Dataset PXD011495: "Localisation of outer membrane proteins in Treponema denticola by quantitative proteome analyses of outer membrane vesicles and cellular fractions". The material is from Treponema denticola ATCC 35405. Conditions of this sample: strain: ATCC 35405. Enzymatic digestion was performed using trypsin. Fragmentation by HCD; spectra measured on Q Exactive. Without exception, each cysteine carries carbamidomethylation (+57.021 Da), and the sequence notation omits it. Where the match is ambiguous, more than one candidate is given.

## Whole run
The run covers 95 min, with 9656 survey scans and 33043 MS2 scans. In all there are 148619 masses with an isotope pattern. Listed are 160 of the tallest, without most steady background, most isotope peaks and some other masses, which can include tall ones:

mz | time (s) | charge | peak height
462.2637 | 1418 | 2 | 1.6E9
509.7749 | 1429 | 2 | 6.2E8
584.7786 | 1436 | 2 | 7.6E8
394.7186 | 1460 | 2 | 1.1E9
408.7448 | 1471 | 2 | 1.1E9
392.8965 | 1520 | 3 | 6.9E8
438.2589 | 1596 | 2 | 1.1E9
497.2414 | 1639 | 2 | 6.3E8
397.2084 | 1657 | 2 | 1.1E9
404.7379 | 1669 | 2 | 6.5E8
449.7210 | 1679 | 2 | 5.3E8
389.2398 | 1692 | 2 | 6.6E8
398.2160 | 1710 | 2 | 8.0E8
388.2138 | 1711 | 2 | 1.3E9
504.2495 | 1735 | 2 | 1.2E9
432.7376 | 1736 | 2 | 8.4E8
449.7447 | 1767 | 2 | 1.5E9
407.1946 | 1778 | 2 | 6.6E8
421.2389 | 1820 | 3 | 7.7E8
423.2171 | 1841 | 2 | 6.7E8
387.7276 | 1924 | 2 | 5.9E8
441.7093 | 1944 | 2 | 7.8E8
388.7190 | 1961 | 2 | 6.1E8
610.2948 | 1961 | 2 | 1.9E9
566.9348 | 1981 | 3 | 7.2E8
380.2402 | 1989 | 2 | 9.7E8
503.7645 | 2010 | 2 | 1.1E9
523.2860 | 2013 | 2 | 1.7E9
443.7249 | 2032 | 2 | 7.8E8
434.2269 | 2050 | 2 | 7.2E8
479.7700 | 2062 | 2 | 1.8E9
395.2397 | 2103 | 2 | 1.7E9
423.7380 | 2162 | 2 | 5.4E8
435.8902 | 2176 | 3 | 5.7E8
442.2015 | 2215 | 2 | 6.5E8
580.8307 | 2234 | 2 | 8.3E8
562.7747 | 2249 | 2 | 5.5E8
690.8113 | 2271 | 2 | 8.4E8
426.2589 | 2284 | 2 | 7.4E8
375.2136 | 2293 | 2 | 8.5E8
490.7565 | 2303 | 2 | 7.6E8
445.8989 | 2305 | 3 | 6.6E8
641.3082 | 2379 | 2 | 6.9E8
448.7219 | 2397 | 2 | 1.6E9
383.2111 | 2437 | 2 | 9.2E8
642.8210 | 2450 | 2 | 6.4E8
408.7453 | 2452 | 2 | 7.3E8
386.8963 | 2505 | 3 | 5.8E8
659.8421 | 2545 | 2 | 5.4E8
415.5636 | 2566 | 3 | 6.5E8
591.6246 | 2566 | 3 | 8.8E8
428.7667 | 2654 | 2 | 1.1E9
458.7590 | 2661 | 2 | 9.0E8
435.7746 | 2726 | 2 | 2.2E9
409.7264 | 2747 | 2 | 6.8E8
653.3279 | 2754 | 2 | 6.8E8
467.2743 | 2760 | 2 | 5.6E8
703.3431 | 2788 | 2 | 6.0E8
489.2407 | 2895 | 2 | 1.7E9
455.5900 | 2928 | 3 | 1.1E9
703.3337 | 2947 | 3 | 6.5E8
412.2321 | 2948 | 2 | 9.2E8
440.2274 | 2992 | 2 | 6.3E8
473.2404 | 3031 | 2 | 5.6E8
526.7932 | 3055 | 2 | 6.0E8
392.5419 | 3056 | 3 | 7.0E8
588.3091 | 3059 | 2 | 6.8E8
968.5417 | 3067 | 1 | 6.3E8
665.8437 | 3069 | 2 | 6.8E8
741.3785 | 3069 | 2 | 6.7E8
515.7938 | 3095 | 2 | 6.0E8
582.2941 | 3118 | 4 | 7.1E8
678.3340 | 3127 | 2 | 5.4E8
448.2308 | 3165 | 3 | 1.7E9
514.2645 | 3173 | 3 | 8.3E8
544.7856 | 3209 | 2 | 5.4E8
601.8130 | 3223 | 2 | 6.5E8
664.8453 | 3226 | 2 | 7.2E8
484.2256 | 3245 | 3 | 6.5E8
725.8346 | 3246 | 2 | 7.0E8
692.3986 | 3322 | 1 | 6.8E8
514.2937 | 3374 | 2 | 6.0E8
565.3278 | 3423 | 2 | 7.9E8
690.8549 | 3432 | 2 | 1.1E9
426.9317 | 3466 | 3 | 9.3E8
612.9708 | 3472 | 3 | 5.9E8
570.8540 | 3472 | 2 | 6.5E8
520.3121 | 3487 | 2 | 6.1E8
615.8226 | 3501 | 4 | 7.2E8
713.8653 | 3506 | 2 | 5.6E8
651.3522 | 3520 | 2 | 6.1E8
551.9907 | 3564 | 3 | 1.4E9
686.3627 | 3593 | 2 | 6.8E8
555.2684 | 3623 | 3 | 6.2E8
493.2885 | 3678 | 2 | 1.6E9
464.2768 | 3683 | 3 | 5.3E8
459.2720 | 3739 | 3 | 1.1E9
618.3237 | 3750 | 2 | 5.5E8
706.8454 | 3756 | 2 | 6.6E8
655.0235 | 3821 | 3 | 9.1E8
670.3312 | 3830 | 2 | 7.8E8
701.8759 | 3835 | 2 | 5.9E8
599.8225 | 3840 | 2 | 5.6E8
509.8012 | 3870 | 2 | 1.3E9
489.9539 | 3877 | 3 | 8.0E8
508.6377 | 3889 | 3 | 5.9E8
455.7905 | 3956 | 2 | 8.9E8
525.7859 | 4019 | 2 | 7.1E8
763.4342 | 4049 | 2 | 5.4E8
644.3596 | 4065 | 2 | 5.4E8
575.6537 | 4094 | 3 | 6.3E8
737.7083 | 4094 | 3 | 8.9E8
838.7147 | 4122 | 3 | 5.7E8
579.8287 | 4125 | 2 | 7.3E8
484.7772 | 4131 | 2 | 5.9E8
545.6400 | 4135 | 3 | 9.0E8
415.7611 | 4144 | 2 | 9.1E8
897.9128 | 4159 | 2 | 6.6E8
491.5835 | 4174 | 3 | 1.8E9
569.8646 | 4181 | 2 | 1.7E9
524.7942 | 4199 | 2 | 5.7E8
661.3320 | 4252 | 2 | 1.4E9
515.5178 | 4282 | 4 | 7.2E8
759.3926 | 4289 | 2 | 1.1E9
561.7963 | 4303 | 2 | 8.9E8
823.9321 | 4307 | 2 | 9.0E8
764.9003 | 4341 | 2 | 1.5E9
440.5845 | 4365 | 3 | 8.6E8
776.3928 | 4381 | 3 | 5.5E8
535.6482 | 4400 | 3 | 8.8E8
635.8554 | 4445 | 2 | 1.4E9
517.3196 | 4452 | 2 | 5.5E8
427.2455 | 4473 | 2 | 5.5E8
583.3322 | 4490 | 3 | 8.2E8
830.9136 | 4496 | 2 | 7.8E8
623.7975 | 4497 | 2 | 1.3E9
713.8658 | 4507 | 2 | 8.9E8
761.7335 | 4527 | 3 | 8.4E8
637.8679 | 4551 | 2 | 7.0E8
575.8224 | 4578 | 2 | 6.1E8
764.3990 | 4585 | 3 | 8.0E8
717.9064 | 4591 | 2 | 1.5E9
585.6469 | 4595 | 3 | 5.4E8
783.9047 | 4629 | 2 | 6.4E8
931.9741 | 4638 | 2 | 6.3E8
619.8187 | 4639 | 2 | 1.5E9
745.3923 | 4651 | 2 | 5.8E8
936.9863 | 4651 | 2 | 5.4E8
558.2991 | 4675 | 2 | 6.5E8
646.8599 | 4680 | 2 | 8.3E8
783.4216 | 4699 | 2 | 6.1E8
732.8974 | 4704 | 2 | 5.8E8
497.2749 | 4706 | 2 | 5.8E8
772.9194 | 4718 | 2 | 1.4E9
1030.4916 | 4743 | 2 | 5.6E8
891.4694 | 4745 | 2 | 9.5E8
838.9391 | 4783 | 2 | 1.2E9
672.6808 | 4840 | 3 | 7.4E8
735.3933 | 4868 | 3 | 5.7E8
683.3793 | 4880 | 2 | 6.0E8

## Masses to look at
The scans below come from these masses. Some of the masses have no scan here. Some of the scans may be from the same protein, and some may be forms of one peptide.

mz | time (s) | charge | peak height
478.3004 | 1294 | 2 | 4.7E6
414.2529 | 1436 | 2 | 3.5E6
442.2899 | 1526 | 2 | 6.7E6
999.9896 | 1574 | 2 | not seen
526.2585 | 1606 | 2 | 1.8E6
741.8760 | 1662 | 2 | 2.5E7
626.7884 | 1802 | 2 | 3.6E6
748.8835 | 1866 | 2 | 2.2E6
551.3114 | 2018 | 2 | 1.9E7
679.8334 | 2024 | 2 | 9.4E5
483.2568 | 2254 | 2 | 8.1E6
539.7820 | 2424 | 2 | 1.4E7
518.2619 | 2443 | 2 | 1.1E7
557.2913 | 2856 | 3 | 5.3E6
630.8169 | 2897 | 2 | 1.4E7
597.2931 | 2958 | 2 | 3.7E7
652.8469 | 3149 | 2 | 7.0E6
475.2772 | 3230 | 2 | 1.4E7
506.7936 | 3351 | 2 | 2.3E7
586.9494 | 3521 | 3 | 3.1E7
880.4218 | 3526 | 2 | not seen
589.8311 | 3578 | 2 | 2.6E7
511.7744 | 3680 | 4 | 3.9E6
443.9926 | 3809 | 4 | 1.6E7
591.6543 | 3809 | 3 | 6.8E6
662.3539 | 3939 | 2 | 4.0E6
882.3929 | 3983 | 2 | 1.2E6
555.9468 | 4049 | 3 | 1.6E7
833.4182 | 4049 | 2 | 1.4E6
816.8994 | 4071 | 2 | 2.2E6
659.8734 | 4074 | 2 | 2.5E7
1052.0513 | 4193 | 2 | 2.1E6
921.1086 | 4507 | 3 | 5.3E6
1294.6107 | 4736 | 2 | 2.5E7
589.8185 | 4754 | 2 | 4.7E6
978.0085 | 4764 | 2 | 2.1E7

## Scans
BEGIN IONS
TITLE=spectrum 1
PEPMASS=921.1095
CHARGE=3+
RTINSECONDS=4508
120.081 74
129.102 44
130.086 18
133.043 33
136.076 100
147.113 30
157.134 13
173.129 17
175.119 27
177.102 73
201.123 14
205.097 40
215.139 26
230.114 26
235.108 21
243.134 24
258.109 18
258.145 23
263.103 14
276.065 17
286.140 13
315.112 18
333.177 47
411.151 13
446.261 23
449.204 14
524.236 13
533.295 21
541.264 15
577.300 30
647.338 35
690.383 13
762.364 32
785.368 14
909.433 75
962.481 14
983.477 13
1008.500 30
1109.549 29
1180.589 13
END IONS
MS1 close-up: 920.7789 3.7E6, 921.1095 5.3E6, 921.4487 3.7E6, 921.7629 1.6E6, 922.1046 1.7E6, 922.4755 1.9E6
Assigned peaks: 147.113 -> y1, 333.177 -> y3, 446.261 -> y4, 533.295 -> y5, 647.338 -> y6, 762.364 -> y7, 909.433 -> y8, 1008.500 -> y9, 1109.549 -> y10, 1180.589 -> y11, 258.109 -> b2, 129.102 -> y1-18, 130.086 -> y1-17, 258.145 -> y2-18, 541.264 -> b5-18, 785.368 -> b7-17, 230.114 -> a2, 173.129 -> int. SI-28, 201.123 -> int. SI, 235.108 -> int. YA, 263.103 -> int. FD, 276.065 -> int. DC, 286.140 -> int. IGD, 449.204 -> int. DVYA, 120.081 -> immonium F, 133.043 -> immonium C(cam), 136.076 -> immonium Y
Peptide matches:
- QETSIKDVYAIGDCATVFDNSLGEK isolated at M+1: 90%
From: NADH oxidase (TDE_0096, Q73RJ2)

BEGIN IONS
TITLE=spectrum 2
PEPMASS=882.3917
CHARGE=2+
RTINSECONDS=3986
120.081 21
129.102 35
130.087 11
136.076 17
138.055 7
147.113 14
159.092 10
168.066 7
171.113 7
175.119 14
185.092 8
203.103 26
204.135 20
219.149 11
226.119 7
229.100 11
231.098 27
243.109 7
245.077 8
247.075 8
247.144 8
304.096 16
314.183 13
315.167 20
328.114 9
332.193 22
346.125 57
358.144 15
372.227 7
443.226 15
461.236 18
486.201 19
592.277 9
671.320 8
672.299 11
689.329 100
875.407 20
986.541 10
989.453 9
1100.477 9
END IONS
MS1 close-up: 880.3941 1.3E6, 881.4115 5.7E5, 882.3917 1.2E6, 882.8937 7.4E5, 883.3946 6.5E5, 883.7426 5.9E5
Assigned peaks: 147.113 -> y1, 204.135 -> y2, 332.193 -> y3, 461.236 -> y4, 592.277 -> y5, 689.329 -> y6, 875.407 -> y7, 989.453 -> y8, 231.098 -> b2, 346.125 -> b3, 129.102 -> y1-18, 130.087 -> y1-17, 314.183 -> y3-18, 315.167 -> y3-17, 443.226 -> y4-18, 671.320 -> y6-18, 672.299 -> y6-17, 1100.477 -> y9-17, 328.114 -> b3-18, 203.103 -> a2, 171.113 -> int. GL, 229.100 -> int. PM, 243.109 -> int. QN, 245.077 -> int. ED, 247.075 -> int. DM, 304.096 -> int. DMG, 358.144 -> int. PME, 486.201 -> int. PMEQ, 159.092 -> immonium W
Peptide matches:
- TEDMGLQNWPMEQGK: 99%
From: Major capsid protein (TDE_1149, Q73NK3)

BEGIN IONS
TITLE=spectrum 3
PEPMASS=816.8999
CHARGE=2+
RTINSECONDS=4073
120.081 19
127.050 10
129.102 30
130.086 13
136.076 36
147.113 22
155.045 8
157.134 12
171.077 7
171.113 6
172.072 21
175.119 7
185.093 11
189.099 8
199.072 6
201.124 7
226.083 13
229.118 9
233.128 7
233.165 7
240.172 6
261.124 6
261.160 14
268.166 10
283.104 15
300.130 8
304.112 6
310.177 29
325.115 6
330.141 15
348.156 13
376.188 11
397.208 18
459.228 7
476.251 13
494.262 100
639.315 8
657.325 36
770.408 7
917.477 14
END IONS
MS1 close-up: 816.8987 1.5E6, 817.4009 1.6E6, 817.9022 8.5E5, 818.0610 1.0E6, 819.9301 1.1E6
Assigned peaks: 147.113 -> y1, 310.177 -> y2, 397.208 -> y3, 494.262 -> y4, 657.325 -> y5, 770.408 -> y6, 917.477 -> y7, 172.072 -> b2, 300.130 -> b3, 129.102 -> y1-18, 130.086 -> y1-17, 476.251 -> y4-18, 639.315 -> y5-18, 155.045 -> b2-17, 283.104 -> b3-17, 185.093 -> int. PS, 201.124 -> int. DI-28, 229.118 -> int. DI, 233.128 -> int. YP-28, 233.165 -> int. IF-28, 261.124 -> int. YP, 261.160 -> int. IF, 304.112 -> int. STD, 330.141 -> int. NQS, 348.156 -> int. YPS, 376.188 -> int. DIF, 120.081 -> immonium F, 136.076 -> immonium Y
Peptide matches:
- GNQSTDIFIYPSYK: 99%
From: S-adenosylmethionine:tRNA ribosyltransferase-isomerase (queA, Q73JQ7)

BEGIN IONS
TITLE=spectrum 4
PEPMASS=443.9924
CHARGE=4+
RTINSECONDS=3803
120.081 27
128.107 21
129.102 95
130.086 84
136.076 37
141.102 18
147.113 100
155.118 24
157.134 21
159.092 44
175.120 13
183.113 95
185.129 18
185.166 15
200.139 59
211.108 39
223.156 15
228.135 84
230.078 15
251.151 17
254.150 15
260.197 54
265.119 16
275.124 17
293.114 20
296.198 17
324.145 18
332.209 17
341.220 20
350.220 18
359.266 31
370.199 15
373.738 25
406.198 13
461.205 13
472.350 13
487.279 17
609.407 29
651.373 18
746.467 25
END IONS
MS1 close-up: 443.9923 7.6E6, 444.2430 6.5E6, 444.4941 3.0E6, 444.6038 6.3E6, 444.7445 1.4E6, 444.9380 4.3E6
Assigned peaks: 147.113 -> y1, 260.197 -> y2, 359.266 -> y3, 472.350 -> y4, 609.407 -> y5, 746.467 -> y6, 373.738 -> y6(2+), 228.135 -> b2, 341.220 -> b3, 129.102 -> y1-18, 130.086 -> y1-17, 211.108 -> b2-17, 200.139 -> a2, 157.134 -> int. LA-28, 185.129 -> int. LA, 223.156 -> int. HI-28, 230.078 -> int. DN, 251.151 -> int. HI, 275.124 -> int. HH, 324.145 -> int. WH, 350.220 -> int. HIV, 461.205 -> int. WHH, 487.279 -> int. HHIV, 159.092 -> immonium W
Peptide matches:
- LNLADNEAWHHIVIK: 99%
From: ABC transporter, permease protein, putative (TDE_1851, Q73LL1)

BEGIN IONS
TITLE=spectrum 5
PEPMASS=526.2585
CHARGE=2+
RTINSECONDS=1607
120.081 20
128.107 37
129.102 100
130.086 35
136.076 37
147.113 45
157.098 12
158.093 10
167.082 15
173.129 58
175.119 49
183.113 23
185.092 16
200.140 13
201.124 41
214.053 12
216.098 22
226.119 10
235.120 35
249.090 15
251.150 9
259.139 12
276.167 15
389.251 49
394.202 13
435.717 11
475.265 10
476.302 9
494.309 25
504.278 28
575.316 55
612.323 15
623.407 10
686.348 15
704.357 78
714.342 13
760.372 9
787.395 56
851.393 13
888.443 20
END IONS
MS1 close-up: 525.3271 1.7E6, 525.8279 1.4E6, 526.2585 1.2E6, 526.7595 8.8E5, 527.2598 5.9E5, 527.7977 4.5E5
Assigned peaks: 175.119 -> y1, 276.167 -> y2, 389.251 -> y3, 504.278 -> y4, 575.316 -> y5, 704.357 -> y6, 851.393 -> y7, 201.124 -> b2, 158.093 -> y1-17, 259.139 -> y2-17, 686.348 -> y6-18, 787.395 -> y7-64, 888.443 -> y8-64, 183.113 -> b2-18, 173.129 -> a2, 249.090 -> int. TM[Oxidation]
Peptide matches:
- VTM[Oxidation]EADITR: 99%
From: NADH oxidase (TDE_0096, Q73RJ2)

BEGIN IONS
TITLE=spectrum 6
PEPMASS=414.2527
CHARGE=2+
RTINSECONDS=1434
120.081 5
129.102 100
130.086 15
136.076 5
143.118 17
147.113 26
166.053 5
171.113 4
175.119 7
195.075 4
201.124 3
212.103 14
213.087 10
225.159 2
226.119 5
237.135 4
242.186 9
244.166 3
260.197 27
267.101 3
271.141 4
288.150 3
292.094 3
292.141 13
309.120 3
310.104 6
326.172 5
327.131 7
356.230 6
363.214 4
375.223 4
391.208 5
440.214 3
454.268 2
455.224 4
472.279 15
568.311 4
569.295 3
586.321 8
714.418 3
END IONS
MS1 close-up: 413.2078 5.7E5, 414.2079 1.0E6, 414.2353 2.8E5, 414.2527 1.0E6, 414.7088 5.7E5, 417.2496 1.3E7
Assigned peaks: 147.113 -> y1, 260.197 -> y2, 375.223 -> y3, 472.279 -> y4, 586.321 -> y5, 714.418 -> y6, 242.186 -> b2, 356.230 -> b3, 568.311 -> b5, 129.102 -> y1-18, 130.086 -> y1-17, 454.268 -> y4-18, 569.295 -> y5-17, 225.159 -> b2-17, 326.172 -> int. PDI, 327.131 -> int. NPD, 440.214 -> int. NPDI, 455.224 -> int. KNPD
Peptide matches:
- LKNPDIK: 99%
From: NADH oxidase (TDE_0096, Q73RJ2)

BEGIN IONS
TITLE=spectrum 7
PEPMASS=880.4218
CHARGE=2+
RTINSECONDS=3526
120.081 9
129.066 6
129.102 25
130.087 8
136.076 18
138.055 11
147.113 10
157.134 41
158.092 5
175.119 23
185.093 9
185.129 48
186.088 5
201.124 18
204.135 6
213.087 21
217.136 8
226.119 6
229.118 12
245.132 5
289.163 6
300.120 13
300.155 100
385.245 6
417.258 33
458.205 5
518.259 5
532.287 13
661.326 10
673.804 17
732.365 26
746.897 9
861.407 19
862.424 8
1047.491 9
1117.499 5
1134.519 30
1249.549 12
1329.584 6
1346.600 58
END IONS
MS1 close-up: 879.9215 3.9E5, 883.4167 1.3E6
Assigned peaks: 175.119 -> y1, 289.163 -> y2, 417.258 -> y3, 532.287 -> y4, 661.326 -> y5, 732.365 -> y6, 861.407 -> y7, 1047.491 -> y8, 1134.519 -> y9, 1249.549 -> y10, 1346.600 -> y11, 673.804 -> y11(2+), 185.129 -> b2, 300.155 -> b3, 158.092 -> y1-17, 1117.499 -> y9-17, 1329.584 -> y11-17, 157.134 -> a2, 185.093 -> int. PD-28, 201.124 -> int. LD-28, 213.087 -> int. PD, 229.118 -> int. LD, 300.120 -> int. PDS
Peptide matches:
- ALDLPDSWEAEDKNR isolated at M+1: 99%
From: ABC transporter, permease protein, putative (TDE_1851, Q73LL1)

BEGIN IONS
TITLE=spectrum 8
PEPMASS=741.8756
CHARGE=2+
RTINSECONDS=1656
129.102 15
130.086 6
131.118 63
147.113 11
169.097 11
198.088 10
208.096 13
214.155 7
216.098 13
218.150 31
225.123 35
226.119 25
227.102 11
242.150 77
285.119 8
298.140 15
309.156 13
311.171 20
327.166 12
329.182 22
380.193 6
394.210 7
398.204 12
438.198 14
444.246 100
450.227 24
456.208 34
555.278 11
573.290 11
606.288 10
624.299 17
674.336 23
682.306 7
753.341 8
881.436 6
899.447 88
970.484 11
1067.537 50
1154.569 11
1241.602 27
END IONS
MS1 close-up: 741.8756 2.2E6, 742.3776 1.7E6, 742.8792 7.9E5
Assigned peaks: 147.113 -> y1, 218.150 -> y2, 444.246 -> y4, 573.290 -> y5, 674.336 -> y6, 899.447 -> y8, 450.227 -> y8(2+), 970.484 -> y9, 1067.537 -> y10, 1154.569 -> y11, 1241.602 -> y12, 242.150 -> b2, 329.182 -> b3, 129.102 -> y1-18, 130.086 -> y1-17, 555.278 -> y5-18, 881.436 -> y8-18, 225.123 -> b2-17, 311.171 -> b3-18, 398.204 -> b4-18, 214.155 -> a2, 169.097 -> int. PA, 198.088 -> int. QS-18, 216.098 -> int. QS, 226.119 -> int. PQ, 227.102 -> int. EP, 298.140 -> int. PEA, 309.156 -> int. PQT-18, 327.166 -> int. PQT, 394.210 -> int. PAPQ, 456.208 -> int. PQTE, 624.299 -> int. PAPQTE, 682.306 -> int. PQTEPE
Peptide matches:
- IQSSPAPQTEPEAK: 99%
From: Ion-translocating oxidoreductase complex subunit E (nqrD, Q73PG4)

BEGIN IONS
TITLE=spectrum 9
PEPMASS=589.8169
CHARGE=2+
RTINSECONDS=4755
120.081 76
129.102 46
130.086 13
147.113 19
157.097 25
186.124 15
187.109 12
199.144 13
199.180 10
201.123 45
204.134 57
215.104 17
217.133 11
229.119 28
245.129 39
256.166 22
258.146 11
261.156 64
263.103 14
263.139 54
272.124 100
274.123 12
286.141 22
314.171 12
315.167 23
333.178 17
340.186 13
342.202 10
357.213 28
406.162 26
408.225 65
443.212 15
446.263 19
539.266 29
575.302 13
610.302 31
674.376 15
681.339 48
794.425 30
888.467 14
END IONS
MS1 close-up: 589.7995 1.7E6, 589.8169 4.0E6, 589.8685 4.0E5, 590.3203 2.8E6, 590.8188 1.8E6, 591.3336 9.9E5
Assigned peaks: 147.113 -> y1, 204.134 -> y2, 261.156 -> y3, 408.225 -> y4, 539.266 -> y5, 610.302 -> y6, 681.339 -> y7, 794.425 -> y8, 157.097 -> b2, 272.124 -> b3, 130.086 -> y1-17, 186.124 -> y2-18, 187.109 -> y2-17, 129.102 -> a2, 201.123 -> int. DI-28, 229.119 -> int. DI, 256.166 -> int. LAA, 274.123 -> int. AAM, 286.141 -> int. GDI, 342.202 -> int. DIL, 120.081 -> immonium F
Peptide matches:
- VGDILAAMFGGK: 99%
From: ABC transporter, permease protein, putative (TDE_1851, Q73LL1)

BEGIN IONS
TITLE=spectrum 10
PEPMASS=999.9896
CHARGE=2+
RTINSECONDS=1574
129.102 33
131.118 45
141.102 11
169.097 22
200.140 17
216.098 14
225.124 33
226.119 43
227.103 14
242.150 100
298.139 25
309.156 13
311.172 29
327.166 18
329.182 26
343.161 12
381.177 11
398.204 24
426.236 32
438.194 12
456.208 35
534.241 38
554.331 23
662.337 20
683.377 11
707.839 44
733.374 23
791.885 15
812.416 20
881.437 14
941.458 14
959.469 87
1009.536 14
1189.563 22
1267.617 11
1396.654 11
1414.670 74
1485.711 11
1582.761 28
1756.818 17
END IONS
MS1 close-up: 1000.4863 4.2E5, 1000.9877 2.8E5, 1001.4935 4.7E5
Assigned peaks: 534.241 -> y4, 662.337 -> y5, 733.374 -> y6, 959.469 -> y8, 1189.563 -> y10, 1414.670 -> y12, 707.839 -> y12(2+), 1485.711 -> y13, 1582.761 -> y14, 791.885 -> y14(2+), 1756.818 -> y16, 242.150 -> b2, 329.182 -> b3, 941.458 -> y8-18, 1396.654 -> y12-18, 225.124 -> b2-17, 311.172 -> b3-18, 398.204 -> b4-18, 141.102 -> int. PA-28, 169.097 -> int. PA, 200.140 -> int. AK, 216.098 -> int. QS, 226.119 -> int. PQ, 227.103 -> int. EP, 298.139 -> int. PEA, 309.156 -> int. PQT-18, 327.166 -> int. PQT, 343.161 -> int. SSPA, 426.236 -> int. PEAK, 456.208 -> int. PQTE, 554.331 -> int. PEAKK, 683.377 -> int. PEAKKE
Peptide matches:
- IQSSPAPQTEPEAKKEEE isolated at M+1: 99%
From: Ion-translocating oxidoreductase complex subunit E (nqrD, Q73PG4)

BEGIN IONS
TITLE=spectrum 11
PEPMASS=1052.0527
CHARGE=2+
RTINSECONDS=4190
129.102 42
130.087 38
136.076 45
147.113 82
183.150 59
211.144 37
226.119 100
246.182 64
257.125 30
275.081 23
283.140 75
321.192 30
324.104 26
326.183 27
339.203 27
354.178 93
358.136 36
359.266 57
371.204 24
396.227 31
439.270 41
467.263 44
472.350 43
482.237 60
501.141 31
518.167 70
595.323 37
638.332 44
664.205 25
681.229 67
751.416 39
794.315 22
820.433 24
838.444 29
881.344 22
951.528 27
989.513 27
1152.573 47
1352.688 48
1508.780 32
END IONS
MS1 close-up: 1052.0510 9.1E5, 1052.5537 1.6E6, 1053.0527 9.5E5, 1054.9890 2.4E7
Assigned peaks: 147.113 -> y1, 246.182 -> y2, 359.266 -> y3, 472.350 -> y4, 989.513 -> y8, 1152.573 -> y9, 1352.688 -> y11, 1508.780 -> y13, 211.144 -> b2, 339.203 -> b3, 396.227 -> b4, 467.263 -> b5, 595.323 -> b6, 751.416 -> b8, 838.444 -> b9, 951.528 -> b10, 129.102 -> y1-18, 130.087 -> y1-17, 321.192 -> b3-18, 820.433 -> b9-18, 183.150 -> a2, 439.270 -> a5, 226.119 -> int. PQ, 257.125 -> int. QGA, 275.081 -> int. CN, 283.140 -> int. PQG, 324.104 -> int. YC, 354.178 -> int. PQGA, 358.136 -> int. NQD, 482.237 -> int. PQGAQ, 518.167 -> int. CNQD, 136.076 -> immonium Y
Peptide matches:
- LPQGAQGVSIYCNQDILVK: 98%
From: Major capsid protein (TDE_1149, Q73NK3)

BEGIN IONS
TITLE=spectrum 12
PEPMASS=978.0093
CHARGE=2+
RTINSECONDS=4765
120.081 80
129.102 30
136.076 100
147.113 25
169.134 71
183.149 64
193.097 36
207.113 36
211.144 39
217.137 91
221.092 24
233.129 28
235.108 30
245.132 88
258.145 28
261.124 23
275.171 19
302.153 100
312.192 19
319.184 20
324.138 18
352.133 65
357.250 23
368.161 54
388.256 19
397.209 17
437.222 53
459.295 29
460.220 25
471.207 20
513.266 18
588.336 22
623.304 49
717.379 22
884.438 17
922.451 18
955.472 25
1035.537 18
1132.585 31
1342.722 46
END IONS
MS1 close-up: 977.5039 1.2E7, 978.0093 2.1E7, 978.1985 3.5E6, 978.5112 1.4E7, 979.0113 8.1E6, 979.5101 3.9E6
Assigned peaks: 147.113 -> y1, 275.171 -> y2, 388.256 -> y3, 459.295 -> y4, 588.336 -> y5, 717.379 -> y6, 1132.585 -> y10, 1342.722 -> y12, 245.132 -> b2, 302.153 -> b3, 129.102 -> y1-18, 258.145 -> y2-17, 217.137 -> a2, 183.149 -> int. PI-28, 193.097 -> int. GY-28, 211.144 -> int. PI, 221.092 -> int. GY, 312.192 -> int. PIT, 352.133 -> int. MGY, 368.161 -> int. GYF, 513.266 -> int. PITNS, 120.081 -> immonium F, 136.076 -> immonium Y
Peptide matches:
- LMGYFPITNSLEEALQK isolated at M+1: 90%

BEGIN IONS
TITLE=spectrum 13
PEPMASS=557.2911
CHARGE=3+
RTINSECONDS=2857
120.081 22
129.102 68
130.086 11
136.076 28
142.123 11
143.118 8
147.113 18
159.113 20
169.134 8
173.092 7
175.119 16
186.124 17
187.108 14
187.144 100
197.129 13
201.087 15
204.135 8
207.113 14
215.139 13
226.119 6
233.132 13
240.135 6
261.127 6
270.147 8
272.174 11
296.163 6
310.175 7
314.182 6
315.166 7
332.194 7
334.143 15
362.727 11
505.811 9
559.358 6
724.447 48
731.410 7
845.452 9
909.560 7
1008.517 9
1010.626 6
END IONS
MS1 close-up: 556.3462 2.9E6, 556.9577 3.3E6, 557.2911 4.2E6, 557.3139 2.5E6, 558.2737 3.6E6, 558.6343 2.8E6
Assigned peaks: none
Peptide matches: unknown

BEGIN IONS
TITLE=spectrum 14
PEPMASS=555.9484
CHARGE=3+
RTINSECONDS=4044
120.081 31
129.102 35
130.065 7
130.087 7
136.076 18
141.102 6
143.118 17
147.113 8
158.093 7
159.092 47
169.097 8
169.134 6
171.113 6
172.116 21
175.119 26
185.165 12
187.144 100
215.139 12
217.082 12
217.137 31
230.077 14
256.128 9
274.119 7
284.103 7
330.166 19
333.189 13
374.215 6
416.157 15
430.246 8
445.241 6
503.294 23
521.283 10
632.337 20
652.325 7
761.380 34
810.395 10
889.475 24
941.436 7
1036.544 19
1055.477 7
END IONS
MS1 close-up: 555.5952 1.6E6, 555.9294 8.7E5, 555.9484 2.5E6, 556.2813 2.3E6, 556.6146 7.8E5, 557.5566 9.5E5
Assigned peaks: 175.119 -> y1, 333.189 -> y3, 503.294 -> y5, 632.337 -> y6, 761.380 -> y7, 889.475 -> y8, 445.241 -> y8(2+), 1036.544 -> y9, 215.139 -> b2, 158.093 -> y1-17, 187.144 -> a2, 143.118 -> int. GI-28, 171.113 -> int. GI, 230.077 -> int. ND, 416.157 -> int. NDW, 120.081 -> immonium F, 159.092 -> immonium W
Peptide matches:
- TLNDWFKEEGISAR: 99%
From: ABC transporter, permease protein, putative (TDE_1851, Q73LL1)

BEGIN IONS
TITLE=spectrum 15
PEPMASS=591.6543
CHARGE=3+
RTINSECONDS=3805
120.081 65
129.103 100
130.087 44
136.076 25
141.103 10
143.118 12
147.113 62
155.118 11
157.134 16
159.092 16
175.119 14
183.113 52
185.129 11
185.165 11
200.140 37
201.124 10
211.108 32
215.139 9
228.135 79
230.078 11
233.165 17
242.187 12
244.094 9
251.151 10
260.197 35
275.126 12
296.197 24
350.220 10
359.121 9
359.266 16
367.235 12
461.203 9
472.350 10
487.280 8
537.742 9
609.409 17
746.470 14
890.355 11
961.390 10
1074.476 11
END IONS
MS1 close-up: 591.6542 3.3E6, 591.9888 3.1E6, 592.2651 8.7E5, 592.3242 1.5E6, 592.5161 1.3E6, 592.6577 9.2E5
The same neutral mass as scan 4, in a different charge state and at about the same time. Recurring here: scan 4's b2, y1, y2, y3, y4, y5 and y6.
Assigned peaks: 147.113 -> y1, 260.197 -> y2, 359.266 -> y3, 472.350 -> y4, 609.409 -> y5, 746.470 -> y6, 228.135 -> b2, 129.103 -> y1-18, 130.087 -> y1-17, 242.187 -> y2-18, 211.108 -> b2-17, 200.140 -> a2, 157.134 -> int. LA-28, 185.129 -> int. LA, 230.078 -> int. DN, 244.094 -> int. NE, 251.151 -> int. HI, 275.126 -> int. HH, 350.220 -> int. HIV, 359.121 -> int. DNE, 461.203 -> int. WHH, 487.280 -> int. HHIV, 159.092 -> immonium W
Peptide matches:
- LNLADNEAWHHIVIK: 99%
From: ABC transporter, permease protein, putative (TDE_1851, Q73LL1)

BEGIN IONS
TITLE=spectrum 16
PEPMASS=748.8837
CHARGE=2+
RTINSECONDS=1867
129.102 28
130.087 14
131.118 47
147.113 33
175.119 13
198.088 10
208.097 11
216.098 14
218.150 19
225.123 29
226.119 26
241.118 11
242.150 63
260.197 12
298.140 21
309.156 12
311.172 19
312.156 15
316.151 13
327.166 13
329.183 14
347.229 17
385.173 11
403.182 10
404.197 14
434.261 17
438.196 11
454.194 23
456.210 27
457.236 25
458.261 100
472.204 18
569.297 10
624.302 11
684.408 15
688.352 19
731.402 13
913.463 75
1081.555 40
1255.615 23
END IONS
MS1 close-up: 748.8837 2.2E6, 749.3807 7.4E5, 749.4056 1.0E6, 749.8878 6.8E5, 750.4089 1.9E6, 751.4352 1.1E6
Against scan 8, this peptide measures about 14.02 Da heavier. Recurring here: scan 8's b2, b3, y1 and y2. Moved by the same mass, divided by the ion's charge: that scan's y4 to 458.261, y6 to 688.352, y8 to 913.463, y8(2+) to 457.236, y10 to 1081.555.
Assigned peaks: 147.113 -> y1, 218.150 -> y2, 458.261 -> y4, 688.352 -> y6, 913.463 -> y8, 457.236 -> y8(2+), 1081.555 -> y10, 1255.615 -> y12, 242.150 -> b2, 329.183 -> b3, 129.102 -> y1-18, 130.087 -> y1-17, 569.297 -> y5-18, 225.123 -> b2-17, 311.172 -> b3-18, 312.156 -> b3-17, 198.088 -> int. QS-18, 216.098 -> int. QS, 226.119 -> int. PQ, 241.118 -> int. PE[Methyl], 309.156 -> int. PQT-18, 327.166 -> int. PQT, 456.210 -> int. PQTE, 624.302 -> int. PAPQTE
Peptide matches:
- IQSSPAPQTEPE[Methyl]AK: 85%
- none of these: 15%
From: Ion-translocating oxidoreductase complex subunit E (nqrD, Q73PG4)

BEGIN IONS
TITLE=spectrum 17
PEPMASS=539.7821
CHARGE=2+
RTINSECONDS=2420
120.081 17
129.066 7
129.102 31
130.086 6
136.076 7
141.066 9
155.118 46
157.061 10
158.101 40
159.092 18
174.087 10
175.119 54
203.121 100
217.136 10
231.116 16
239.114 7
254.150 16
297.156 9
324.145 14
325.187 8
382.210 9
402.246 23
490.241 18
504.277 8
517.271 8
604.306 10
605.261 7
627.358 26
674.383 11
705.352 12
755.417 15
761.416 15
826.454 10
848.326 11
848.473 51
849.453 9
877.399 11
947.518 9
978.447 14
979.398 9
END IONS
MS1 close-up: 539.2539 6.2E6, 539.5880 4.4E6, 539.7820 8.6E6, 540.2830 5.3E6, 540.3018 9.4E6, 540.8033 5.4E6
Assigned peaks: 175.119 -> y1, 504.277 -> y4, 674.383 -> y6, 761.416 -> y7, 947.518 -> y9, 231.116 -> b2, 203.121 -> a2
Peptide matches:
- MVSSGLTVER: 99%
From: NADH oxidase (TDE_0096, Q73RJ2)

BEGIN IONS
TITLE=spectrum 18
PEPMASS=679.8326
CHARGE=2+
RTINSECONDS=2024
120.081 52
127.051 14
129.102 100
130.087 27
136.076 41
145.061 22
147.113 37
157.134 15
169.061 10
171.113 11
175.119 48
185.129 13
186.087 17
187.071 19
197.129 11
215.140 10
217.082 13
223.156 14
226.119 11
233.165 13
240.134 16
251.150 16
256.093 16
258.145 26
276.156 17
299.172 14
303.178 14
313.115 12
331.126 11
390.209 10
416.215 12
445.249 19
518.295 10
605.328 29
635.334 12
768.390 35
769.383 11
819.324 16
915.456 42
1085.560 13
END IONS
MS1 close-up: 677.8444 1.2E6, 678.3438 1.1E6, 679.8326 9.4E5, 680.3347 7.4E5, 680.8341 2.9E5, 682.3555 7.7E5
Assigned peaks: 147.113 -> y1, 276.156 -> y2, 518.295 -> y4, 605.328 -> y5, 768.390 -> y6, 915.456 -> y7, 1085.560 -> y9, 145.061 -> b2, 331.126 -> b4, 129.102 -> y1-18, 130.087 -> y1-17, 258.145 -> y2-18, 127.051 -> b2-18, 256.093 -> b3-18, 313.115 -> b4-18, 169.061 -> int. EG-18, 171.113 -> int. GL, 187.071 -> int. EG, 217.082 -> int. SE, 120.081 -> immonium F, 136.076 -> immonium Y
Peptide matches:
- GSEGLFYSNKEK: 99%
From: NADH oxidase (TDE_0096, Q73RJ2)

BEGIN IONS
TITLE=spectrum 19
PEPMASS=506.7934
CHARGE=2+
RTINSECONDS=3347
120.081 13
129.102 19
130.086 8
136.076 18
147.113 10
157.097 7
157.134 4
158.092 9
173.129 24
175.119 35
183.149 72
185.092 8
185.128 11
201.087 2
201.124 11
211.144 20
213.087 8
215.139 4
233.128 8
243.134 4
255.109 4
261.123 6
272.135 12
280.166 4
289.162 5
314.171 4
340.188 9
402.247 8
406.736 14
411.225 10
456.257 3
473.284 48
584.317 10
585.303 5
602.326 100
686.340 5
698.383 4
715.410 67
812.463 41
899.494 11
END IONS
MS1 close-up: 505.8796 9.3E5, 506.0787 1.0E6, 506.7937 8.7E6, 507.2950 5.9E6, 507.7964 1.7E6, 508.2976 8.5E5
Assigned peaks: 175.119 -> y1, 289.162 -> y2, 402.247 -> y3, 473.284 -> y4, 602.326 -> y5, 715.410 -> y6, 812.463 -> y7, 406.736 -> y7(2+), 899.494 -> y8, 201.124 -> b2, 158.092 -> y1-17, 272.135 -> y2-17, 456.257 -> y4-17, 584.317 -> y5-18, 585.303 -> y5-17, 698.383 -> y6-17, 280.166 -> b3-18, 173.129 -> a2, 157.097 -> int. SP-28, 157.134 -> int. AI-28, 183.149 -> int. PL-28, 185.092 -> int. SP, 185.128 -> int. AI, 201.087 -> int. EA, 211.144 -> int. PL, 215.139 -> int. LE-28, 243.134 -> int. LE, 314.171 -> int. LEA, 340.188 -> int. PLE, 411.225 -> int. PLEA
Peptide matches:
- ISPLEAINR: 99%
From: ABC transporter, permease protein, putative (TDE_1851, Q73LL1)

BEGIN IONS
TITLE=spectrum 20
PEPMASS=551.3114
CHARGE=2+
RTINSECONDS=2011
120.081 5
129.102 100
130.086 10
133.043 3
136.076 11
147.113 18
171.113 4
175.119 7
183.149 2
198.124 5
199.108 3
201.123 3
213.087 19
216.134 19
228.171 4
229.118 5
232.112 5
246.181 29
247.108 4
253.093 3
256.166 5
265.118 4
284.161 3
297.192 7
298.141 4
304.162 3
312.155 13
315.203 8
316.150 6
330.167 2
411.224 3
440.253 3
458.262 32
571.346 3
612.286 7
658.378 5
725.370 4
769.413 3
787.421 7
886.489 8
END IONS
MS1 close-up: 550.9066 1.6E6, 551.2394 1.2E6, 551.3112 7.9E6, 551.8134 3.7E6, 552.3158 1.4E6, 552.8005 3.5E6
Assigned peaks: 147.113 -> y1, 246.181 -> y2, 458.262 -> y4, 571.346 -> y5, 658.378 -> y6, 787.421 -> y7, 886.489 -> y8, 216.134 -> b2, 315.203 -> b3, 129.102 -> y1-18, 130.086 -> y1-17, 228.171 -> y2-18, 440.253 -> y4-18, 769.413 -> y7-18, 198.124 -> b2-18, 199.108 -> b2-17, 297.192 -> b3-18, 201.123 -> int. SL, 213.087 -> int. PD, 229.118 -> int. VE, 298.141 -> int. VES-18, 312.155 -> int. PDV, 316.150 -> int. VES, 330.167 -> int. ESL
Peptide matches:
- SKVESLPDVK: 99%
From: ABC transporter, permease protein, putative (TDE_1851, Q73LL1)

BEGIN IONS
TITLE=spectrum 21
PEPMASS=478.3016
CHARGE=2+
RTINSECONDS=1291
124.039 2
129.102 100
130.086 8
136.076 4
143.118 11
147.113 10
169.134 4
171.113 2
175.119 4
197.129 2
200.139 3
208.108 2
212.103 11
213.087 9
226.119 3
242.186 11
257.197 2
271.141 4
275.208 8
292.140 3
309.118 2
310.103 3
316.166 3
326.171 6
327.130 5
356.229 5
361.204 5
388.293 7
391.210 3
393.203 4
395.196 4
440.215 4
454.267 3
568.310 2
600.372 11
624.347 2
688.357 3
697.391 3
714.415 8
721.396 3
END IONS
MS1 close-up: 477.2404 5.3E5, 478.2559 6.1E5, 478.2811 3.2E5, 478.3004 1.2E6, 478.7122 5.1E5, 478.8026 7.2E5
Relative to scan 6, the neutral mass is about 128.10 Da heavier. Recurring here: scan 6's b2, b3, b5 and y1. Shifted by that mass: that scan's y2 to 388.293 (y3 here), y4 to 600.372 (y5 here), y5 to 714.415 (y6 here).
Assigned peaks: 147.113 -> y1, 275.208 -> y2, 388.293 -> y3, 600.372 -> y5, 714.415 -> y6, 242.186 -> b2, 356.229 -> b3, 568.310 -> b5, 129.102 -> y1-18, 130.086 -> y1-17, 257.197 -> y2-18, 697.391 -> y6-17, 326.171 -> int. PDI, 327.130 -> int. NPD, 440.215 -> int. NPDI, 454.267 -> int. PDIK
Peptide matches:
- LKNPDIKK: 85%
- none of these: 15%
From: NADH oxidase (TDE_0096, Q73RJ2)

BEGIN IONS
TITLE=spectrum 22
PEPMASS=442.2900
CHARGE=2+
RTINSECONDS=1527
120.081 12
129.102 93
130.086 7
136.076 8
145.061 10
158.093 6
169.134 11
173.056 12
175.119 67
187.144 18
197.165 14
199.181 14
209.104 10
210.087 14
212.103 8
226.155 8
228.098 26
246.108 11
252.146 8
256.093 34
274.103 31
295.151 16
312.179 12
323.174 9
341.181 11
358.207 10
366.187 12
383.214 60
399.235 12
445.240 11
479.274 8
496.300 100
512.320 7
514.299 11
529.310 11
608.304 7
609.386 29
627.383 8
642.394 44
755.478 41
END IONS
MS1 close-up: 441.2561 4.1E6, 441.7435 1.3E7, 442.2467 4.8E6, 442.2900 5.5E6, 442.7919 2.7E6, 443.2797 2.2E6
Assigned peaks: 529.310 -> y4, 642.394 -> y5, 755.478 -> y6, 129.102 -> y1-18, 130.086 -> y1-17, 226.155 -> y2-18
Peptide matches:
- KLLERPK: 90%
From: Ion-translocating oxidoreductase complex subunit E (nqrD, Q73PG4)

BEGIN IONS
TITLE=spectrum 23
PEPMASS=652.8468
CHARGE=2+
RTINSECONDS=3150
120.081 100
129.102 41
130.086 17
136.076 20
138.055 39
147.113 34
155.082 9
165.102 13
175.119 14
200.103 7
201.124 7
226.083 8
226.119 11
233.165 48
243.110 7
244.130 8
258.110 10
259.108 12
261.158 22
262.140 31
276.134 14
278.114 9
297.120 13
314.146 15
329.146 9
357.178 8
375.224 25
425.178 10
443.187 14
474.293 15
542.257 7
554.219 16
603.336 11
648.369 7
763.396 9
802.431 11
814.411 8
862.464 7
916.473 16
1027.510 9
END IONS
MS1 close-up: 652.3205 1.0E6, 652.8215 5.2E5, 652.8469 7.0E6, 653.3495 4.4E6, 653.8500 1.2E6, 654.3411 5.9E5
Assigned peaks: 147.113 -> y1, 262.140 -> y2, 375.224 -> y3, 474.293 -> y4, 603.336 -> y5, 802.431 -> y7, 916.473 -> y8, 261.158 -> b2, 129.102 -> y1-18, 130.086 -> y1-17, 244.130 -> y2-18, 1027.510 -> y9-17, 233.165 -> a2, 200.103 -> int. AQ, 243.110 -> int. QN, 258.110 -> int. QE, 276.134 -> int. FQ, 314.146 -> int. QNA, 329.146 -> int. AQE, 357.178 -> int. QEV, 443.187 -> int. NAQE, 120.081 -> immonium F
Peptide matches:
- IFQNAQEVIDK: 99%
From: NADH oxidase (TDE_0096, Q73RJ2)

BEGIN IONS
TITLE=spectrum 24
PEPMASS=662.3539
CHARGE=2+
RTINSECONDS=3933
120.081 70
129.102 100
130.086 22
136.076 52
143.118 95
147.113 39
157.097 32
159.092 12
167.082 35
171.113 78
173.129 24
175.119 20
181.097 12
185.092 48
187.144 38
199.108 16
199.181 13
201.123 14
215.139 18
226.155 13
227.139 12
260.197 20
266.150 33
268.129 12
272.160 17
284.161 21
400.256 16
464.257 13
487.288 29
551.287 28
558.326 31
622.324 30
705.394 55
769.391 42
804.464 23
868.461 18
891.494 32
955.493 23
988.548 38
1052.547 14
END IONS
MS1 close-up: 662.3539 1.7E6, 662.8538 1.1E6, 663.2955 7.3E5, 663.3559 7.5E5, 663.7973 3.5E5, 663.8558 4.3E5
Assigned peaks: 147.113 -> y1, 260.197 -> y2, 464.257 -> y4, 551.287 -> y5, 622.324 -> y6, 769.391 -> y7, 868.461 -> y8, 955.493 -> y9, 1052.547 -> y10, 171.113 -> b2, 272.160 -> b3, 129.102 -> y1-18, 130.086 -> y1-17, 400.256 -> y4-64, 487.288 -> y5-64, 558.326 -> y6-64, 705.394 -> y7-64, 804.464 -> y8-64, 891.494 -> y9-64, 988.548 -> y10-64, 143.118 -> a2, 157.097 -> int. PS-28, 167.082 -> int. PS-18, 181.097 -> int. TP-18, 185.092 -> int. PS, 187.144 -> int. LT-28, 199.108 -> int. TP, 215.139 -> int. LT, 266.150 -> int. PSV-18, 284.161 -> int. PSV, 120.081 -> immonium F
Peptide matches:
- GLTPSVFASGM[Oxidation]LK: 99%
From: ABC transporter, permease protein, putative (TDE_1851, Q73LL1)

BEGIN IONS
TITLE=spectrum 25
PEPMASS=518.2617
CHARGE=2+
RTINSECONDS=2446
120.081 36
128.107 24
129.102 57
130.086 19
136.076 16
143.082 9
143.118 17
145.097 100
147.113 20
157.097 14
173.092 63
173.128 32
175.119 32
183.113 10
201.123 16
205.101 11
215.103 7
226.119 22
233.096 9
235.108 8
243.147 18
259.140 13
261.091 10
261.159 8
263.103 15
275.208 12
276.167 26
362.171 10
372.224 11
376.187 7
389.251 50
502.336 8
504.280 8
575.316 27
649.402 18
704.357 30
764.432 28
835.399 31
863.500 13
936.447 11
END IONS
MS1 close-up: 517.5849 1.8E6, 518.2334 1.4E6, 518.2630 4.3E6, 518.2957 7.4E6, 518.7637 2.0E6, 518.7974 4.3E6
Compared with scan 5, this peptide measures about 15.99 Da lighter. Shared peaks include scan 5's b2, y1, y2, y3, y4, y5 and y6. Shifted by that mass: scan 5's y7 to 835.399.
Assigned peaks: 175.119 -> y1, 276.167 -> y2, 389.251 -> y3, 504.280 -> y4, 575.316 -> y5, 704.357 -> y6, 835.399 -> y7, 936.447 -> y8, 201.123 -> b2, 259.140 -> y2-17, 372.224 -> y3-17, 183.113 -> b2-18, 173.128 -> a2
Peptide matches:
- VTMEADITR: 99%
From: NADH oxidase (TDE_0096, Q73RJ2)
Likely also present: TAVDFLNKK/2 at m/z 518.30, with 147.113 -> y1, 173.092 -> b2, 275.208 -> y2, 502.336 -> y4, 649.402 -> y5, 764.432 -> y6, 863.500 -> y7

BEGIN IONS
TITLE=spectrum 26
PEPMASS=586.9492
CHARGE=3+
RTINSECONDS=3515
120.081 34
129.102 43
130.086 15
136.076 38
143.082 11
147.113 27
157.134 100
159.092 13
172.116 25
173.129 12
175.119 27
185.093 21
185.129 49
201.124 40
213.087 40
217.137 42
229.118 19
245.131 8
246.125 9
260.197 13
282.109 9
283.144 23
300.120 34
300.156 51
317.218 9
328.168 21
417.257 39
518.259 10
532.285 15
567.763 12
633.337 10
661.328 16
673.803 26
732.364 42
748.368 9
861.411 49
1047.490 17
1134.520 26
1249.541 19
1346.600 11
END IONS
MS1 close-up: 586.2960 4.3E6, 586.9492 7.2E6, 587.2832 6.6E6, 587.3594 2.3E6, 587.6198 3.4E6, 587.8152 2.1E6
Assigned peaks: 175.119 -> y1, 417.257 -> y3, 532.285 -> y4, 661.328 -> y5, 732.364 -> y6, 861.411 -> y7, 1047.490 -> y8, 1134.520 -> y9, 567.763 -> y9(2+), 1249.541 -> y10, 1346.600 -> y11, 673.803 -> y11(2+), 185.129 -> b2, 300.156 -> b3, 157.134 -> a2, 185.093 -> int. PD-28, 201.124 -> int. LD-28, 213.087 -> int. PD, 229.118 -> int. LD, 282.109 -> int. PDS-18, 300.120 -> int. PDS, 159.092 -> immonium W
Peptide matches:
- ALDLPDSWEAEDKNR: 99%
From: ABC transporter, permease protein, putative (TDE_1851, Q73LL1)

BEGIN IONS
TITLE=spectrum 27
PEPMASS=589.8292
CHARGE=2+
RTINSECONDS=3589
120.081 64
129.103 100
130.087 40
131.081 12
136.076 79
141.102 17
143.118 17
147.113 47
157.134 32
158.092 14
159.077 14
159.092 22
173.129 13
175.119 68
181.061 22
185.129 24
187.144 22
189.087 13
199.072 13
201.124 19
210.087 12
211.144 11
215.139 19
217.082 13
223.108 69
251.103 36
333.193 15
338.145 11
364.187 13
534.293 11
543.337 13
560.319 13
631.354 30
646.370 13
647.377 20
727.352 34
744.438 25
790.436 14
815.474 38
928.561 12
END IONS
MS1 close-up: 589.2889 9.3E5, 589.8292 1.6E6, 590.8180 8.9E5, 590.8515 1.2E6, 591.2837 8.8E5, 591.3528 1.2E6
Assigned peaks: 175.119 -> y1, 560.319 -> y5, 631.354 -> y6, 744.438 -> y7, 815.474 -> y8, 928.561 -> y9, 251.103 -> b2, 364.187 -> b3, 158.092 -> y1-17, 223.108 -> a2, 136.076 -> immonium Y
Peptide matches:
- SYIALATNAVR: 99%
From: NADH oxidase (TDE_0096, Q73RJ2)

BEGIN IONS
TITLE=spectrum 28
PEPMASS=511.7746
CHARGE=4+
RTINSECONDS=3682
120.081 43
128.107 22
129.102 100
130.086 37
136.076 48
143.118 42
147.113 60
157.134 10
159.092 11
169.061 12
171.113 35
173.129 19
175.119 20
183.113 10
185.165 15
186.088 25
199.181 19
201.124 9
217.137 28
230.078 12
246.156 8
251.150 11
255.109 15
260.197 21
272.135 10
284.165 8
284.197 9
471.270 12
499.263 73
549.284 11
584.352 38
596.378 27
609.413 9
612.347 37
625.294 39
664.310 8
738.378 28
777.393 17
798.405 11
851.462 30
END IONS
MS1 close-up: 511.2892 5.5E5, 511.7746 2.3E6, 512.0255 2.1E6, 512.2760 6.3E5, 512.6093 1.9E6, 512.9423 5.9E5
Against scan 15, this peptide measures about 271.13 Da heavier. Recurring here: scan 15's y1, y2 and y5. Moved by the same mass: that scan's b2 to 499.263 (b4 here).
Assigned peaks: 147.113 -> y1, 260.197 -> y2, 609.413 -> y5, 272.135 -> b2, 499.263 -> b4, 612.347 -> b5, 798.405 -> b7, 129.102 -> y1-18, 130.086 -> y1-17, 255.109 -> b2-17, 471.270 -> a4, 584.352 -> a5, 159.092 -> immonium W
Peptide matches:
- DRLNLADNEAWHHIVIK: 90%
From: ABC transporter, permease protein, putative (TDE_1851, Q73LL1)

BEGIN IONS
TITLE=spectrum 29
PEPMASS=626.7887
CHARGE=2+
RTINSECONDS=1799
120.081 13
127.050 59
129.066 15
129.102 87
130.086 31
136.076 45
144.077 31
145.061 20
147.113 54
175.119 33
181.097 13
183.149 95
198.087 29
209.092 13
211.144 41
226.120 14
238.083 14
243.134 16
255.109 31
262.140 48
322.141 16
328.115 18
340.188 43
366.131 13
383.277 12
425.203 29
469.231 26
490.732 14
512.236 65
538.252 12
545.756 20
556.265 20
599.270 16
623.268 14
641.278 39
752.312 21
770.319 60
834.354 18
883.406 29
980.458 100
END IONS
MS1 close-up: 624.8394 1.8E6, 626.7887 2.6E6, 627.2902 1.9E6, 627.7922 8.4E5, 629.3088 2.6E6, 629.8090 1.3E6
Assigned peaks: 147.113 -> y1, 262.140 -> y2, 425.203 -> y3, 512.236 -> y4, 641.278 -> y5, 770.319 -> y6, 883.406 -> y7, 980.458 -> y8, 490.732 -> y8(2+), 145.061 -> b2, 129.102 -> y1-18, 130.086 -> y1-17, 623.268 -> y5-18, 752.312 -> y6-18, 545.756 -> y9-18(2+), 127.050 -> b2-18, 255.109 -> b3-18, 183.149 -> int. PI-28, 211.144 -> int. PI, 226.120 -> int. QP, 243.134 -> int. IE, 340.188 -> int. PIE, 366.131 -> int. SYD, 469.231 -> int. PIEE, 556.265 -> int. PIEES, 136.076 -> immonium Y
Peptide matches:
- GSQPIEESYDK: 99%
From: NADH oxidase (TDE_0096, Q73RJ2)

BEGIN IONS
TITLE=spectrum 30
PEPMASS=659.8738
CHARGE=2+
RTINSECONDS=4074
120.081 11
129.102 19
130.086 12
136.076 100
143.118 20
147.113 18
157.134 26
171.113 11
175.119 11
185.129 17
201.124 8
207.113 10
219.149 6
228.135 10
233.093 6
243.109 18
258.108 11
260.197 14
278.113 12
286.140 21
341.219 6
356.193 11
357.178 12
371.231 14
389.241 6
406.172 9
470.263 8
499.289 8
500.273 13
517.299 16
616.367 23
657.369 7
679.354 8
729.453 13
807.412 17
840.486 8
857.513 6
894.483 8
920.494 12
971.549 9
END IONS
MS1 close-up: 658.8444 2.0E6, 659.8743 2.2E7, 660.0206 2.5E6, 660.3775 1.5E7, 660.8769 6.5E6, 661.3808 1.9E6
Assigned peaks: 147.113 -> y1, 260.197 -> y2, 389.241 -> y3, 517.299 -> y4, 616.367 -> y5, 729.453 -> y6, 857.513 -> y7, 971.549 -> y8, 185.129 -> b2, 129.102 -> y1-18, 130.086 -> y1-17, 371.231 -> y3-18, 499.289 -> y4-18, 500.273 -> y4-17, 840.486 -> y7-17, 157.134 -> a2, 228.135 -> int. VQ, 243.109 -> int. NQ, 258.108 -> int. QE, 278.113 -> int. YN, 341.219 -> int. QLV, 356.193 -> int. NQL, 357.178 -> int. VQE, 406.172 -> int. YNQ, 470.263 -> int. LVQE, 136.076 -> immonium Y
Peptide matches:
- LAYNQLVQEIK: 99%
From: NADH oxidase (TDE_0096, Q73RJ2)
Likely also present: GIDLIQNNLYR/2 at m/z 659.86, with 171.113 -> b2, 175.119 -> y1, 286.140 -> b3, 679.354 -> y5, 807.412 -> y6, 920.494 -> y7

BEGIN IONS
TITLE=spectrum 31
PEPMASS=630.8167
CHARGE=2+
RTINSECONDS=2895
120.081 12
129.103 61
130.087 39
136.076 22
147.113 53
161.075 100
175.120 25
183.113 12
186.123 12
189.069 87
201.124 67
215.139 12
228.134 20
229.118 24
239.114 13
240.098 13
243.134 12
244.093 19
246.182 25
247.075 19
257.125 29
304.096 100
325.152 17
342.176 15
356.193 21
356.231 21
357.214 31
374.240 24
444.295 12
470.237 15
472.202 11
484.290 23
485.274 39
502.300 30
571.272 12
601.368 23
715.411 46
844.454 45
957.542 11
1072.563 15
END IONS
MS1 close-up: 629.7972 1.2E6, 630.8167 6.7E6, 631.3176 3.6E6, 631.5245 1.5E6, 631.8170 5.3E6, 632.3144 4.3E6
Assigned peaks: 147.113 -> y1, 246.182 -> y2, 374.240 -> y3, 502.300 -> y4, 601.368 -> y5, 715.411 -> y6, 844.454 -> y7, 957.542 -> y8, 1072.563 -> y9, 189.069 -> b2, 304.096 -> b3, 129.103 -> y1-18, 130.087 -> y1-17, 356.231 -> y3-18, 357.214 -> y3-17, 484.290 -> y4-18, 485.274 -> y4-17, 161.075 -> a2, 201.124 -> int. DL-28, 215.139 -> int. LE-28, 228.134 -> int. VQ, 229.118 -> int. DL, 243.134 -> int. LE, 244.093 -> int. EN, 247.075 -> int. MD, 257.125 -> int. QQ, 342.176 -> int. NVQ, 356.193 -> int. VQQ, 470.237 -> int. NVQQ, 472.202 -> int. DLEN
Peptide matches:
- GMDLENVQQVK: 99%
From: NADH oxidase (TDE_0096, Q73RJ2)

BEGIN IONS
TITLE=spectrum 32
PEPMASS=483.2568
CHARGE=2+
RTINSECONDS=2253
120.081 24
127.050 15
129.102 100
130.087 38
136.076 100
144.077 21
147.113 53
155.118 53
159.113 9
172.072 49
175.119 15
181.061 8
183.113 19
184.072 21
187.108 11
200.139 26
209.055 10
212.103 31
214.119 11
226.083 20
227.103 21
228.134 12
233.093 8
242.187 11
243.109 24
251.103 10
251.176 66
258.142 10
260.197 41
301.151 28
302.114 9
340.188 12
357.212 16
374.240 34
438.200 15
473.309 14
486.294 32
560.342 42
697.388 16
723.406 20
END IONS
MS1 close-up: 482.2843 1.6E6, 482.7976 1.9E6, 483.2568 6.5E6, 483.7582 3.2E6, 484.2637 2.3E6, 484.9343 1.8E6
Assigned peaks: 147.113 -> y1, 260.197 -> y2, 374.240 -> y3, 473.309 -> y4, 560.342 -> y5, 723.406 -> y6, 172.072 -> b2, 243.109 -> b3, 129.102 -> y1-18, 130.087 -> y1-17, 242.187 -> y2-18, 357.212 -> y3-17, 226.083 -> b3-17, 144.077 -> a2, 159.113 -> int. SV-28, 187.108 -> int. SV, 200.139 -> int. NL-28, 214.119 -> int. VN, 228.134 -> int. NL, 233.093 -> int. YS-18, 251.103 -> int. YS, 301.151 -> int. SVN, 136.076 -> immonium Y
Peptide matches:
- NGAYSVNLK: 99%
From: NADH oxidase (TDE_0096, Q73RJ2)

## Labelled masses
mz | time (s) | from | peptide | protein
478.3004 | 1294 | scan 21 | LKNPDIKK | NADH oxidase (Q73RJ2)
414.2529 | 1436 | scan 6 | LKNPDIK | NADH oxidase (Q73RJ2)
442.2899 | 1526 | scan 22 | KLLERPK | nqrD
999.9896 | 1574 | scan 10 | IQSSPAPQTEPEAKKEEE isolated at M+1 | nqrD
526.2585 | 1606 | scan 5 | VTM[Oxidation]EADITR | NADH oxidase (Q73RJ2)
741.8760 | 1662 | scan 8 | IQSSPAPQTEPEAK | nqrD
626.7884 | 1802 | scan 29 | GSQPIEESYDK | NADH oxidase (Q73RJ2)
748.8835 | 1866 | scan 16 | IQSSPAPQTEPE[Methyl]AK | nqrD
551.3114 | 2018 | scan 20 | SKVESLPDVK | ABC transporter, permease protein, putative (Q73LL1)
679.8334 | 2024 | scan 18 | GSEGLFYSNKEK | NADH oxidase (Q73RJ2)
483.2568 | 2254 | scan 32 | NGAYSVNLK | NADH oxidase (Q73RJ2)
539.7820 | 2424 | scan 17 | MVSSGLTVER | NADH oxidase (Q73RJ2)
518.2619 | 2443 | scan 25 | VTMEADITR | NADH oxidase (Q73RJ2)
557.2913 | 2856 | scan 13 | unlabelled | -
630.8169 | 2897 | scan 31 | GMDLENVQQVK | NADH oxidase (Q73RJ2)
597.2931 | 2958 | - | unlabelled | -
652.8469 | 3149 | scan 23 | IFQNAQEVIDK | NADH oxidase (Q73RJ2)
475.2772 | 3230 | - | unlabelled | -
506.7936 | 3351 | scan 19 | ISPLEAINR | ABC transporter, permease protein, putative (Q73LL1)
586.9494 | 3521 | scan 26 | ALDLPDSWEAEDKNR | ABC transporter, permease protein, putative (Q73LL1)
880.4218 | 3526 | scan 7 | ALDLPDSWEAEDKNR isolated at M+1 | ABC transporter, permease protein, putative (Q73LL1)
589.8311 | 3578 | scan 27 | SYIALATNAVR | NADH oxidase (Q73RJ2)
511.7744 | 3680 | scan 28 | DRLNLADNEAWHHIVIK | ABC transporter, permease protein, putative (Q73LL1)
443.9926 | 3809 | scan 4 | LNLADNEAWHHIVIK | ABC transporter, permease protein, putative (Q73LL1)
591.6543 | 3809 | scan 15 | LNLADNEAWHHIVIK | ABC transporter, permease protein, putative (Q73LL1)
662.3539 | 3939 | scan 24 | GLTPSVFASGM[Oxidation]LK | ABC transporter, permease protein, putative (Q73LL1)
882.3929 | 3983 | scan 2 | TEDMGLQNWPMEQGK | Major capsid protein (Q73NK3)
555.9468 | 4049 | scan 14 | TLNDWFKEEGISAR | ABC transporter, permease protein, putative (Q73LL1)
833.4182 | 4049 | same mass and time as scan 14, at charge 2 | TLNDWFKEEGISAR | ABC transporter, permease protein, putative (Q73LL1)
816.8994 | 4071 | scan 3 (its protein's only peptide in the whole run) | GNQSTDIFIYPSYK | queA (rests on one peptide)
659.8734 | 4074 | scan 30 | LAYNQLVQEIK | NADH oxidase (Q73RJ2)
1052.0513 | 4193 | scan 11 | LPQGAQGVSIYCNQDILVK | Major capsid protein (Q73NK3)
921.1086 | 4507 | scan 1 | QETSIKDVYAIGDCATVFDNSLGEK isolated at M+1 | NADH oxidase (Q73RJ2)
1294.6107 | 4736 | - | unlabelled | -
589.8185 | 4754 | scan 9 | VGDILAAMFGGK | ABC transporter, permease protein, putative (Q73LL1)
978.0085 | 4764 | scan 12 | LMGYFPITNSLEEALQK isolated at M+1 | -

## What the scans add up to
- Scans 1, 5, 6, 17, 18, 21, 23, 25, 27, 29, 30, 31 and 32: 12 peptides of NADH oxidase (TDE_0096, Q73RJ2). These scans cover residues 55-66, 74-82, 96-106, 122-151, 208-218, 260-304 and 336-345 of its 444 residues.
- Scans 2 and 11: 2 peptides of Major capsid protein (TDE_1149, Q73NK3). These scans cover residues 194-208 and 257-275 of its 320 residues.
- Scans 4, 7, 9, 14, 15, 19, 20, 24, 26 and 28: 8 peptides of ABC transporter, permease protein, putative (TDE_1851, Q73LL1). These scans cover residues 102-139, 307-323, 336-349, 451-462 and 498-506 of its 506 residues.
- Scans 8, 10, 16 and 22: 3 peptides of Ion-translocating oxidoreductase complex subunit E (nqrD, Q73PG4). These scans cover residues 193-199 and 202-219 of its 219 residues.